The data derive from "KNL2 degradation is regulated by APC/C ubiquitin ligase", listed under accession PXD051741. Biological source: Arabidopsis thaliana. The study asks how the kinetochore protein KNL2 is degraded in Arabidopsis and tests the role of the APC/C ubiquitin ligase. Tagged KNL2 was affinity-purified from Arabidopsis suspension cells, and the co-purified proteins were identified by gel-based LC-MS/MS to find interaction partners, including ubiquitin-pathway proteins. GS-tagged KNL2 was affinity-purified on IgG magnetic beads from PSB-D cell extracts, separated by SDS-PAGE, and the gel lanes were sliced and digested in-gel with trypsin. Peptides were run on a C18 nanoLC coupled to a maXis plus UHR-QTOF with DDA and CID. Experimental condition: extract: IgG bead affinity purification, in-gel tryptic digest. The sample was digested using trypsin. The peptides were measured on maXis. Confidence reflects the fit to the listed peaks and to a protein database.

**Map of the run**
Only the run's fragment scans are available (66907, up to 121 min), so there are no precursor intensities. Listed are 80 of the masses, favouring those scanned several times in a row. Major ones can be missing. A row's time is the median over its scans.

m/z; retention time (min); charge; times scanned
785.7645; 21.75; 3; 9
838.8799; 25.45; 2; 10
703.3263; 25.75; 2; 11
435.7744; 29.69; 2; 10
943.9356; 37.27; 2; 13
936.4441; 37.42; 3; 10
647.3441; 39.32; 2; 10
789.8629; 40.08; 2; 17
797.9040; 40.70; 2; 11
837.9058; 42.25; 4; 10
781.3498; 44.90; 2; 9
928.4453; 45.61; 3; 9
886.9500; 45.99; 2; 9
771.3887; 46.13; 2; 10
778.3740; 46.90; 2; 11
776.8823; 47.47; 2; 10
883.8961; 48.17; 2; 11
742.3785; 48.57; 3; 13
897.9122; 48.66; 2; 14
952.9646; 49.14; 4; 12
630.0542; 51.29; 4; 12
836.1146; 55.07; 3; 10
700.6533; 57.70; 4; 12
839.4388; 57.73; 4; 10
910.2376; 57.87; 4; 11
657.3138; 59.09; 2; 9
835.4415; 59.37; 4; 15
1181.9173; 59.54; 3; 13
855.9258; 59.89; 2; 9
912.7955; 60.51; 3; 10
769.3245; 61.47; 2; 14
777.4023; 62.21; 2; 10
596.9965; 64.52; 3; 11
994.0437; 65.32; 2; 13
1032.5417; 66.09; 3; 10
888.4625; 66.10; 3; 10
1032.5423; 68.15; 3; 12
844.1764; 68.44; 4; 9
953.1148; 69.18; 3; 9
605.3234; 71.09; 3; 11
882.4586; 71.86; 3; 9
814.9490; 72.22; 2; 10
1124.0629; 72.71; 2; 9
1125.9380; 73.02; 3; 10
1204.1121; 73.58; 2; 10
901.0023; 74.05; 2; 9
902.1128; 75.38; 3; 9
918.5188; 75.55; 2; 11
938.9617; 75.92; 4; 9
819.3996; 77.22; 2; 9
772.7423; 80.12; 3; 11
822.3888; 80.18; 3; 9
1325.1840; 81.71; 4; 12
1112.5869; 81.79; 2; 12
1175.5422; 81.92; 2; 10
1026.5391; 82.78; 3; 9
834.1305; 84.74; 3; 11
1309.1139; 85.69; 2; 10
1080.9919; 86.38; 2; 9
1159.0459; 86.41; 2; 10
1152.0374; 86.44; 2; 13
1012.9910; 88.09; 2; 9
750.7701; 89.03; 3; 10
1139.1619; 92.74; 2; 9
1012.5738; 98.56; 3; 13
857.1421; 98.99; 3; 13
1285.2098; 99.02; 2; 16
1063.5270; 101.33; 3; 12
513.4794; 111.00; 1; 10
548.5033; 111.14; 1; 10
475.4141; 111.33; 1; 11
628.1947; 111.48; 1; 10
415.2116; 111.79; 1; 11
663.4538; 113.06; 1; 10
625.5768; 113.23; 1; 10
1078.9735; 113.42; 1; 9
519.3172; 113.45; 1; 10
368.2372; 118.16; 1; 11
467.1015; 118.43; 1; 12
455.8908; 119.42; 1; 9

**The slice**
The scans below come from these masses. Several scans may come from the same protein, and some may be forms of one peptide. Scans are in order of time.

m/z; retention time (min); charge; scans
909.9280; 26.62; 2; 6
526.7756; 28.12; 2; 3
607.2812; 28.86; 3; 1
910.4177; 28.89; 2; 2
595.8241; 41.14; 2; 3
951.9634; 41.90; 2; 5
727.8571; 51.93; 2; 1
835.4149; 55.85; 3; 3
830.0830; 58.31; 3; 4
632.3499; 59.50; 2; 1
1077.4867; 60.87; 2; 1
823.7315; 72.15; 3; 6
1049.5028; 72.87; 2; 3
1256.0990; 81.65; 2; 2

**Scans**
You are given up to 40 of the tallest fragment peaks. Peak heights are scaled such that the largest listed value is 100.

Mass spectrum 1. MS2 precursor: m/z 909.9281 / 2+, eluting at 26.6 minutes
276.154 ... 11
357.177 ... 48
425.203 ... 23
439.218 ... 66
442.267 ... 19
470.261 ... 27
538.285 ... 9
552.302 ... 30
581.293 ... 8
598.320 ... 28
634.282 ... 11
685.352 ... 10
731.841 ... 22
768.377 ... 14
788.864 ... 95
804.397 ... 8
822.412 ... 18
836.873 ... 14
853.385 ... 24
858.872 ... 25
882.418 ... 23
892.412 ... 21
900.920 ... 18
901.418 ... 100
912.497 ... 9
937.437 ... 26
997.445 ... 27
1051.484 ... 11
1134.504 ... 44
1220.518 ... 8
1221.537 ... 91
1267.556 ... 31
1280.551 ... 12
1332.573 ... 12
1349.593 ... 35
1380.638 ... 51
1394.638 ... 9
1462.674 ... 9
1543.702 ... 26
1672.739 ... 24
Candidates, best first:
1) IENLQSHDNSEIYEK: 99%
Source protein: Importin subunit alpha-2 (IMPA2, F4JL11)
Identified fragments:
276.154,y2
357.177,b3
439.218,y3
442.267,a4
470.261,b4
552.302,y4
581.293,b5-NH3
598.320,b5
634.282,b11²⁺
685.352,b6
731.841,y12²⁺
768.377,y6
788.864,y13²⁺
804.397,b7-H2O
822.412,b7
836.873,b14²⁺
853.385,y14²⁺
882.418,y7
900.920,prec-H2O²⁺
901.418,prec-NH3²⁺
937.437,b8
997.445,y8
1051.484,b9
1134.504,y9
1221.537,y10
1267.556,b11
1332.573,y11-NH3
1349.593,y11
1380.638,b12
1462.674,y12
1543.702,b13
1672.739,b14

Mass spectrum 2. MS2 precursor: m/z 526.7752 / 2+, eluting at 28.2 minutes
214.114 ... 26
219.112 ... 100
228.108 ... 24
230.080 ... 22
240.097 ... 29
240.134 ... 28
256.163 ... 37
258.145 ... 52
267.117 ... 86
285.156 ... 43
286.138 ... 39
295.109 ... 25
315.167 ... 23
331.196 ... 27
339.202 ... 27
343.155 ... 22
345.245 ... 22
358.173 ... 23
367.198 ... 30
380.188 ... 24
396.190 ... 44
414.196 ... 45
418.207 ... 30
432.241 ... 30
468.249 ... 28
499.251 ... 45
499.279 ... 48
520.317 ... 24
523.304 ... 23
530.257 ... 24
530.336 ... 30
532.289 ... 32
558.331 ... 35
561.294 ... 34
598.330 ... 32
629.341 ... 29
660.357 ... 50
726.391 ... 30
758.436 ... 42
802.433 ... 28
Candidates, best first: unknown

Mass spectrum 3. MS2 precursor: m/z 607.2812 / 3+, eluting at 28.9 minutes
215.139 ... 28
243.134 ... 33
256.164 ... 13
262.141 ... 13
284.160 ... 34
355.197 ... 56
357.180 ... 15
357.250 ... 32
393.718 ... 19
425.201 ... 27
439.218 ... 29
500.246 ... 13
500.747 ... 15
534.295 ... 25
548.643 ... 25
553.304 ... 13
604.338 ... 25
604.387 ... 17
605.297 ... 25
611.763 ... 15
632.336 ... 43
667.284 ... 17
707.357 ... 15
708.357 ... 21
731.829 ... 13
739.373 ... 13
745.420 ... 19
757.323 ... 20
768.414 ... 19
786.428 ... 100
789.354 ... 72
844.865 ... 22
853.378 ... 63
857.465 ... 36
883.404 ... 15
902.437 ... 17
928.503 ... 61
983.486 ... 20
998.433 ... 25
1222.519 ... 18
Relative to scan 1, this peptide measures about 0.98 Da heavier. Shared peaks include that scan's b3 and y3. Shifted by that mass, divided by the ion's charge: scan 1's y7 to 883.404, y8 to 998.433, y10 to 1222.519, y13²⁺ to 789.354.
Candidates, best first:
1) IENLQSHDN[+0.9840]SEIYEK: 70%
2) something else: 30%
Source protein: Importin subunit alpha-2 (IMPA2, F4JL11), if the peptide is right
Identified fragments:
215.139,a2
243.134,b2
357.180,b3
439.218,y3
534.295,y4-H2O
611.763,y10²⁺
667.284,y11-NH3²⁺
789.354,y13²⁺
844.865,y14-H2O²⁺
883.404,y7
998.433,y8
1222.519,y10

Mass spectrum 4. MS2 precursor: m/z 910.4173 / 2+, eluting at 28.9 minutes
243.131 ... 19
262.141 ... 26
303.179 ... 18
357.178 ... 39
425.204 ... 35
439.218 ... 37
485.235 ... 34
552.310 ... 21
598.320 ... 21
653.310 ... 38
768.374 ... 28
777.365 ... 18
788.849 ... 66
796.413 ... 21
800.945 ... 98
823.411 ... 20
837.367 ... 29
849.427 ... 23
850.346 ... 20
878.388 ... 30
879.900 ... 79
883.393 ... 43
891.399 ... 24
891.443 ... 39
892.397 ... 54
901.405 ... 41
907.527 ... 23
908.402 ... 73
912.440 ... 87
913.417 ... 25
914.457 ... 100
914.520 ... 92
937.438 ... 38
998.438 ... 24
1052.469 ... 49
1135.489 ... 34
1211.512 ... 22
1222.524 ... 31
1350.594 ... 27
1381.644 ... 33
Relative to scan 1, the neutral mass is about 0.98 Da heavier. The peaks in common include that scan's b3, b5, b8, y3, y4 and y6. Shifted by that mass, divided by the ion's charge: scan 1's b9 to 1052.469, b12 to 1381.644, b14²⁺ to 837.367, y7 to 883.393, y8 to 998.438.
Candidates, best first:
1) IENLQSHDN[+0.9840]SEIYEK: 99%
Source protein: Importin subunit alpha-2 (IMPA2, F4JL11)
Identified fragments:
243.131,b2
357.178,b3
439.218,y3
485.235,internal ENLQ
552.310,y4
598.320,b5
768.374,y6
837.367,b14²⁺
883.393,y7
901.405,prec-H2O²⁺
937.438,b8
998.438,y8
1052.469,b9
1135.489,y9
1222.524,y10
1350.594,y11
1381.644,b12

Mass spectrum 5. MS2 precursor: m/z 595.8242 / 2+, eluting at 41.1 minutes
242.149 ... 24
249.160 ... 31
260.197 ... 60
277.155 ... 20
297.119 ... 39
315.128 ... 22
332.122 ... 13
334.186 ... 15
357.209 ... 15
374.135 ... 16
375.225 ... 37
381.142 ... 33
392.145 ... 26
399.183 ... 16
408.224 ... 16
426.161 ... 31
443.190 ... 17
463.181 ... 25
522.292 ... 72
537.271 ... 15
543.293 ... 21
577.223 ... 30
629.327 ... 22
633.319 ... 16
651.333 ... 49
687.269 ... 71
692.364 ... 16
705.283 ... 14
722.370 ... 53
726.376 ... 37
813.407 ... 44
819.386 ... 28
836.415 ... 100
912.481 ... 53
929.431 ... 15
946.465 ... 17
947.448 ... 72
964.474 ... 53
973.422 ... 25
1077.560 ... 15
Candidates, best first:
1) LLQNAEFDIK: 99%
Source protein: Importin subunit alpha-2 (IMPA2, F4JL11) (or a close relative)
Identified fragments:
242.149,internal LQ
260.197,y2
297.119,internal NAE-H2O
315.128,internal NAE
357.209,y3-H2O
374.135,internal EFD-H2O
375.225,y3
392.145,internal EFD
443.190,internal QNAE
463.181,internal AEFD
522.292,y4
633.319,y5-H2O
651.333,y5
722.370,y6
819.386,y7-NH3
836.415,y7
946.465,y8-H2O
947.448,y8-NH3
964.474,y8
1077.560,y9

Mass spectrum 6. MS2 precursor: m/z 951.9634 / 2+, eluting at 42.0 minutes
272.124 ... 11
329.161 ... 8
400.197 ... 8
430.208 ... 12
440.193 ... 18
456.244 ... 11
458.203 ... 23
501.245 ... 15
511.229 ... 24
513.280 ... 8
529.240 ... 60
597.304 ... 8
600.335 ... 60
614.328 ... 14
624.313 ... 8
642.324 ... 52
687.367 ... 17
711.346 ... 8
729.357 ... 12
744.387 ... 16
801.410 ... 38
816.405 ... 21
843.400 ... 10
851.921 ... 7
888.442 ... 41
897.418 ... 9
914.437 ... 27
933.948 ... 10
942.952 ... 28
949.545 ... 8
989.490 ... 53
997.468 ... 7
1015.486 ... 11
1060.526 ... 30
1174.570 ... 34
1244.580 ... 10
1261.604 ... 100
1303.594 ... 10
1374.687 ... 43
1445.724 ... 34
Candidates, best first:
1) EAAWAISNATSGGSPDQIK: 99%
Source protein: Importin subunit alpha-2 (IMPA2, F4JL11)
Identified fragments:
272.124,b3
329.161,internal AAW
400.197,internal AAWA
430.208,a4
440.193,b4-H2O
458.203,b4
501.245,a5
511.229,b5-H2O
529.240,b5
600.335,y5
614.328,a6
624.313,b6-H2O
642.324,b6
687.367,y6
711.346,b7-H2O
729.357,b7
744.387,y7
801.410,y8
816.405,y16²⁺
843.400,b8
851.921,y17²⁺
888.442,y9
897.418,b9-NH3
914.437,b9
942.952,prec-H2O²⁺
989.490,y10
997.468,b10-H2O
1015.486,b10
1060.526,y11
1174.570,y12
1244.580,y13-NH3
1261.604,y13
1303.594,b14
1374.687,y14
1445.724,y15

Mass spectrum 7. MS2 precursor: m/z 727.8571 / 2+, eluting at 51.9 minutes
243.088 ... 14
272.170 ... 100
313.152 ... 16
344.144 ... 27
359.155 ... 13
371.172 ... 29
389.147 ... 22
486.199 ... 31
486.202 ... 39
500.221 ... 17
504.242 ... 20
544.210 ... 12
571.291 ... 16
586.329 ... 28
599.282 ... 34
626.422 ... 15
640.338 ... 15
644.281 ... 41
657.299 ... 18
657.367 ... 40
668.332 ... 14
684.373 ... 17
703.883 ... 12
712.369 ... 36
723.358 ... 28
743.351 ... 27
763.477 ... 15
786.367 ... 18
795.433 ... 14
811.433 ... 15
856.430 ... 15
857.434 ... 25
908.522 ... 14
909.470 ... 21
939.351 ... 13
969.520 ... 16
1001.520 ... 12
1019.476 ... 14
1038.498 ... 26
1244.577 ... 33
Candidates, best first:
1) PLC[+57.0215]DLLVC[+57.0215]PDPR: 99%
Source protein: Importin subunit alpha-2 (IMPA2, F4JL11) (or a close relative)
Identified fragments:
272.170,y2
371.172,b3
389.147,internal LC[+57.0215]D
486.202,b4
571.291,a5
599.282,b5
644.281,y5
684.373,a6
712.369,b6
743.351,y6
811.433,b7
856.430,y7
969.520,y8
1244.577,y10

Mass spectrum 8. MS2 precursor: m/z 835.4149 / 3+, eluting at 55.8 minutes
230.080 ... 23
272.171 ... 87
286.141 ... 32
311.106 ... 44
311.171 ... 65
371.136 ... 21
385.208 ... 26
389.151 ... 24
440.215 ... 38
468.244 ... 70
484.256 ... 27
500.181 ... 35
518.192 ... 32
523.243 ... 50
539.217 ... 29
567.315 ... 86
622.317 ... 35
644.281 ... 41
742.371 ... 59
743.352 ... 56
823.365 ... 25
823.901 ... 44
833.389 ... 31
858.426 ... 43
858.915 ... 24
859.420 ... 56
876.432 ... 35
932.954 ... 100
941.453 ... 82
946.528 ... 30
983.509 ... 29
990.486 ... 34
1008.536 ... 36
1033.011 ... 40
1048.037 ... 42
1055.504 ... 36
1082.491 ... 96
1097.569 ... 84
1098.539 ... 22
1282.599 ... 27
Against scan 7, this peptide measures about 1049.52 Da heavier. Shared peaks include that scan's y2, y5 and y6.
Candidates, best first:
1) YM[+15.9949]VEQGVVKPLC[+57.0215]DLLVC[+57.0215]PDPR: 90%
Source protein: Importin subunit alpha-2 (IMPA2, F4JL11)
Identified fragments:
272.171,y2
311.106,b2
389.151,internal LC[+57.0215]D
484.256,y4
539.217,b4
622.317,b11-NH3²⁺
644.281,y5
743.352,y6
823.365,b7
983.509,y17²⁺
1048.037,y18²⁺
1097.569,y19²⁺

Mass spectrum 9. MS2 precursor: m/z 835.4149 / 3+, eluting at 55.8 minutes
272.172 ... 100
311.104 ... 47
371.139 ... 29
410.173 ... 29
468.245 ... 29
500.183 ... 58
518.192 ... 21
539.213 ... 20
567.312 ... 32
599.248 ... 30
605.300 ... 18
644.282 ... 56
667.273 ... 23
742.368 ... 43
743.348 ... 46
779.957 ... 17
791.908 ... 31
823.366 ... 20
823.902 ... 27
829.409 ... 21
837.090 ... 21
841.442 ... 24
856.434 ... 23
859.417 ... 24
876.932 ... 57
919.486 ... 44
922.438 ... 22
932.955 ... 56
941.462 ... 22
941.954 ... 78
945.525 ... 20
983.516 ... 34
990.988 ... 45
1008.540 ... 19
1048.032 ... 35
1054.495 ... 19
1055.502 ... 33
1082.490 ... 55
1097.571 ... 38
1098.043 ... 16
The same precursor as scan 8 and at about the same time. Shared peaks include that scan's b4, b7, y2, y5, y6, y17²⁺, y18²⁺ and y19²⁺.
Candidates, best first:
1) YM[+15.9949]VEQGVVKPLC[+57.0215]DLLVC[+57.0215]PDPR: 99%
Source protein: Importin subunit alpha-2 (IMPA2, F4JL11)
Identified fragments:
272.172,y2
311.104,b2
410.173,b3
539.213,b4
644.282,y5
667.273,b5
743.348,y6
791.908,y13²⁺
823.366,b7
829.409,prec-H2O³⁺
841.442,y14²⁺
856.434,y7
919.486,y16²⁺
922.438,b8
983.516,y17²⁺
1048.032,y18²⁺
1097.571,y19²⁺

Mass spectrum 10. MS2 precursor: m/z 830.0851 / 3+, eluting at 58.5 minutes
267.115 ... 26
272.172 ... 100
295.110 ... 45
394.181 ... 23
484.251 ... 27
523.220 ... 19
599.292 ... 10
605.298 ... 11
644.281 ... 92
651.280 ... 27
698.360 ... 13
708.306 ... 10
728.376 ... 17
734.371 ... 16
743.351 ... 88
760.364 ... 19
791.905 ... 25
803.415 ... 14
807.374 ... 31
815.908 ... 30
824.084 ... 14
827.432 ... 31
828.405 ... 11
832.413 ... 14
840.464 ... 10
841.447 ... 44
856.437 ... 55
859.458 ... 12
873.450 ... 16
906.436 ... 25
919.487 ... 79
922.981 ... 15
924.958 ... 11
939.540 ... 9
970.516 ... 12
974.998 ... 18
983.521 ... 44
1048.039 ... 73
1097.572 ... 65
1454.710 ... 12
Relative to scan 8, the neutral mass is about 15.99 Da lighter. Recurring here: scan 8's y2, y4, y5, y6, y17²⁺, y18²⁺ and y19²⁺. Shifted by that mass: scan 8's b2 to 295.110, b4 to 523.220, b7 to 807.374.
Candidates, best first:
1) YMVEQGVVKPLC[+57.0215]DLLVC[+57.0215]PDPR: 99%
Source protein: Importin subunit alpha-2 (IMPA2, F4JL11)
Identified fragments:
267.115,a2
272.172,y2
295.110,b2
394.181,b3
484.251,y4
523.220,b4
644.281,y5
651.280,b5
708.306,b6
743.351,y6
760.364,b13²⁺
791.905,y13²⁺
807.374,b7
824.084,prec-H2O³⁺
841.447,y14²⁺
856.437,y7
873.450,b15²⁺
906.436,b8
919.487,y16²⁺
922.981,b16²⁺
974.998,y17-NH3²⁺
983.521,y17²⁺
1048.039,y18²⁺
1097.572,y19²⁺
1454.710,y12

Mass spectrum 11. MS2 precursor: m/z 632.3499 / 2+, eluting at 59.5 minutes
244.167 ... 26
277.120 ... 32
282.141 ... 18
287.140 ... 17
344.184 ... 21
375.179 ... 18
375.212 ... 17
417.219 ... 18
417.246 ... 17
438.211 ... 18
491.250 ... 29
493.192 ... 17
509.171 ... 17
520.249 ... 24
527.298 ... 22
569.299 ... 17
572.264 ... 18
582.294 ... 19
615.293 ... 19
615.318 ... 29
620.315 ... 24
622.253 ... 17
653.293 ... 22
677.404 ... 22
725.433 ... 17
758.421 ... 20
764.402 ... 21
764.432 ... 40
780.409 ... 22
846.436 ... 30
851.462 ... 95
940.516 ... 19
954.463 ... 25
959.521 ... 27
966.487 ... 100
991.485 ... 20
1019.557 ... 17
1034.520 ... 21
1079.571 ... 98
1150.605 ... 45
Candidates, best first:
1) IALDSSLELFR: 99%
Source protein: U-box domain-containing protein 14 (PUB14, Q8VZ40)
Identified fragments:
569.299,b6-H2O
677.404,y5
764.432,y6
851.462,y7
966.487,y8
1079.571,y9
1150.605,y10

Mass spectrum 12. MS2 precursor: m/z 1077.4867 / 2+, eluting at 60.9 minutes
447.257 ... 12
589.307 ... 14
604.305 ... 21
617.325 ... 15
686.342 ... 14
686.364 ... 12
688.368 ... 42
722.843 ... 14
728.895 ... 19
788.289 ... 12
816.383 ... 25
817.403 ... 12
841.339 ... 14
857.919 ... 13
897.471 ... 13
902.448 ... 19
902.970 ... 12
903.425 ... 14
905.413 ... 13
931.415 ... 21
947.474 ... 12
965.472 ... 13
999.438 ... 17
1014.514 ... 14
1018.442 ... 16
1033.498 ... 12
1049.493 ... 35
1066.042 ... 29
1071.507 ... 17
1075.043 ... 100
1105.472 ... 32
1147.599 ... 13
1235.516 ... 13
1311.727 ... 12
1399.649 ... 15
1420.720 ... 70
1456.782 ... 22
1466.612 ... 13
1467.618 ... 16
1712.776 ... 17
Candidates, best first:
1) NLVDFVTMESSDPDPSTGSR: 90%
Source protein: U-box domain-containing protein 14 (PUB14, Q8VZ40)
Identified fragments:
589.307,b5
604.305,y6
688.368,b6
816.383,y8
902.448,b8-H2O
903.425,b8-NH3
931.415,y9
1018.442,y10
1049.493,b9
1105.472,y11
1466.612,y14
1467.618,y14 13C

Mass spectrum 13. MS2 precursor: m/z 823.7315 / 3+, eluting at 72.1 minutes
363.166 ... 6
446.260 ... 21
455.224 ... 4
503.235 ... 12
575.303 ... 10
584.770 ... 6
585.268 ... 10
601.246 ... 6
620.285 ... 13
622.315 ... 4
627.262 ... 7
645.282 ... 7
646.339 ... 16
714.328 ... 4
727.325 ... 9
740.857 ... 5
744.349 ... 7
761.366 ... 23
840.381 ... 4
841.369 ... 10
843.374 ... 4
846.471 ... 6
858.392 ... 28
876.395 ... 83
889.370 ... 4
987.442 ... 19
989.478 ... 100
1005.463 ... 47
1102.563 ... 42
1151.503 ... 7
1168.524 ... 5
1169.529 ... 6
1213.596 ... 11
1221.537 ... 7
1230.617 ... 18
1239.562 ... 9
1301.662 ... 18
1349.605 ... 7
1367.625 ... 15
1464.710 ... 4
Candidates, best first:
1) VTGNTGDVNFYAQLIDDAEGLEK: 99%
Source protein: Importin subunit alpha-2 (IMPA2, F4JL11)
Identified fragments:
363.166,internal YAQ
446.260,y4
455.224,b5-H2O
575.303,y5
645.282,b7
646.339,y6
727.325,b8-NH3
744.349,b8
761.366,y7
840.381,b9-H2O
841.369,b9-NH3
858.392,b9
876.395,y8
987.442,b10-H2O
989.478,y9
1005.463,b10
1102.563,y10
1151.503,b11-NH3
1168.524,b11
1169.529,b11 13C
1213.596,y11-NH3
1230.617,y11
1239.562,b12
1301.662,y12
1349.605,b13-H2O
1367.625,b13
1464.710,y13

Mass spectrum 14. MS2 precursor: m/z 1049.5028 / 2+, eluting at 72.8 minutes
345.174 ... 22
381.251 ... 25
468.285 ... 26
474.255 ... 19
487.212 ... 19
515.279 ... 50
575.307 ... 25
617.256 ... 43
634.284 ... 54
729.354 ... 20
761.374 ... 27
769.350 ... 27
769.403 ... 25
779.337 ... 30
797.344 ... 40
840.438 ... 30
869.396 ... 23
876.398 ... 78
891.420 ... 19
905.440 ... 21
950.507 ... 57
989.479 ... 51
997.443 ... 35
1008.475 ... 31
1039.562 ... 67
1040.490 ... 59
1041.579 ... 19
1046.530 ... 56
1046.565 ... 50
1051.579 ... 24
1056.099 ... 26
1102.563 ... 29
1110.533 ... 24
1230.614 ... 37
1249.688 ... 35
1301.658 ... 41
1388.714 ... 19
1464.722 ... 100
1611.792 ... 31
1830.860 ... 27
Compared with scan 13, this peptide measures about 371.18 Da lighter. Recurring here: that scan's y5, y7, y8, y9, y10, y11, y12 and y13. Shifted by that mass: scan 13's b9 to 487.212 (b5 here), b10 to 634.284 (b6 here), b11 to 797.344 (b7 here).
Candidates, best first:
1) TGDVNFYAQLIDDAEGLEK: 99%
Source protein: Importin subunit alpha-2 (IMPA2, F4JL11)
Identified fragments:
487.212,b5
575.307,y5
617.256,b6-NH3
634.284,b6
761.374,y7
769.350,a7
779.337,b7-H2O
797.344,b7
876.398,y8
989.479,y9
1040.490,prec-H2O²⁺
1102.563,y10
1230.614,y11
1301.658,y12
1464.722,y13
1611.792,y14

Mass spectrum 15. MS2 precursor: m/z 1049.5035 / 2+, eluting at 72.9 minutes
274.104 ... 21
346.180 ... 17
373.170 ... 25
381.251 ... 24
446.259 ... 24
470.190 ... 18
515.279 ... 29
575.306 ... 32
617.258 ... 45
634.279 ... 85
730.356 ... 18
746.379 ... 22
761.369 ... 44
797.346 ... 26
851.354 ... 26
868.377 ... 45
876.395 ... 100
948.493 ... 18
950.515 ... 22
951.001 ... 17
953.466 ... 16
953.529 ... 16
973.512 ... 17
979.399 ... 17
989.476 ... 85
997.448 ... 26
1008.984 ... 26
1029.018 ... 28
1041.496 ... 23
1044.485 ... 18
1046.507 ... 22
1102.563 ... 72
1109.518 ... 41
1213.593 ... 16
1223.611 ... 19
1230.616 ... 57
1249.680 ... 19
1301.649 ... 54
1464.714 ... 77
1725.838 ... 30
The same precursor as scan 14 and at about the same time. The peaks in common include scan 14's y5, y7, y8, y9, y10, y11, y12 and y13.
Candidates, best first:
1) TGDVNFYAQLIDDAEGLEK: 99%
Source protein: Importin subunit alpha-2 (IMPA2, F4JL11)
Identified fragments:
274.104,b3
373.170,b4
446.259,y4
470.190,b5-NH3
575.306,y5
617.258,b6-NH3
634.279,b6
761.369,y7
797.346,b7
851.354,b8-NH3
868.377,b8
876.395,y8
979.399,b9-NH3
989.476,y9
1102.563,y10
1109.518,b10
1213.593,y11-NH3
1230.616,y11
1301.649,y12
1464.714,y13
1725.838,y15

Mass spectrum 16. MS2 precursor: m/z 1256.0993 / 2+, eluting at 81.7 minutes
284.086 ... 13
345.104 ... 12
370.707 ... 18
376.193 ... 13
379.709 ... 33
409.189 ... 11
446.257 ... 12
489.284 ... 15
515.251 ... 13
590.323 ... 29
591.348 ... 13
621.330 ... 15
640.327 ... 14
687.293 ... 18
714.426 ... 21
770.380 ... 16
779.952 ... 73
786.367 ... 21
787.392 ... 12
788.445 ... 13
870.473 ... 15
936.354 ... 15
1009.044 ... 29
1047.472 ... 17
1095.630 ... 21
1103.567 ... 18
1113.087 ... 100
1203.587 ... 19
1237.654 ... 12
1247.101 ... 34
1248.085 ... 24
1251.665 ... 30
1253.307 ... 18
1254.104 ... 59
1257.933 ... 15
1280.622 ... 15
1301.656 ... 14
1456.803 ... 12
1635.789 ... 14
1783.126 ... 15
Candidates, best first:
1) [+42.0106]-VTGNTGDVNFYAQLIDDAEGLEK: 40%
2) something else: 60%
Source protein: Importin subunit alpha-2 (IMPA2, F4JL11), if the peptide is right
Identified fragments:
446.257,y4
515.251,b5
687.293,b7
786.367,b8
1047.472,b10
1247.101,prec-H2O²⁺
1301.656,y12
1635.789,b15

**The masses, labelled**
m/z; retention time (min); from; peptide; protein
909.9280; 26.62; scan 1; IENLQSHDNSEIYEK; IMPA2
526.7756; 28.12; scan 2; not assigned; -
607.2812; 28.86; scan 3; IENLQSHDN[+0.9840]SEIYEK (uncertain); IMPA2, if the peptide is right
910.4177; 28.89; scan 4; IENLQSHDN[+0.9840]SEIYEK; IMPA2
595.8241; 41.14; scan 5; LLQNAEFDIK; IMPA2 (or a close relative)
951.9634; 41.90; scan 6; EAAWAISNATSGGSPDQIK; IMPA2
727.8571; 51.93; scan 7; PLC[+57.0215]DLLVC[+57.0215]PDPR; IMPA2 (or a close relative)
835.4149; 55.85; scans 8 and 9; YM[+15.9949]VEQGVVKPLC[+57.0215]DLLVC[+57.0215]PDPR; IMPA2
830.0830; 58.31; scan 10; YMVEQGVVKPLC[+57.0215]DLLVC[+57.0215]PDPR; IMPA2
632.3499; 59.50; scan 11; IALDSSLELFR; PUB14
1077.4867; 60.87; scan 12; NLVDFVTMESSDPDPSTGSR; PUB14
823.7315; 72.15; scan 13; VTGNTGDVNFYAQLIDDAEGLEK; IMPA2
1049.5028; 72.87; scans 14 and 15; TGDVNFYAQLIDDAEGLEK; IMPA2
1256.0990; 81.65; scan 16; [+42.0106]-VTGNTGDVNFYAQLIDDAEGLEK (only a guess); IMPA2, if the peptide is right

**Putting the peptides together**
- Scans 1, 4, 5, 6, 7, 8, 9, 10, 13, 14 and 15: 7 peptides of Importin subunit alpha-2 (IMPA2, F4JL11). These scans cover residues 382-391, 393-432 and 453-490 of its 535 residues. 2 of the peptides could also come from a close relative. Scans 3 and 16 may belong here too.
- Scans 11 and 12: 2 peptides of U-box domain-containing protein 14 (PUB14, Q8VZ40). These scans cover residues 74-84 and 219-238 of its 632 residues.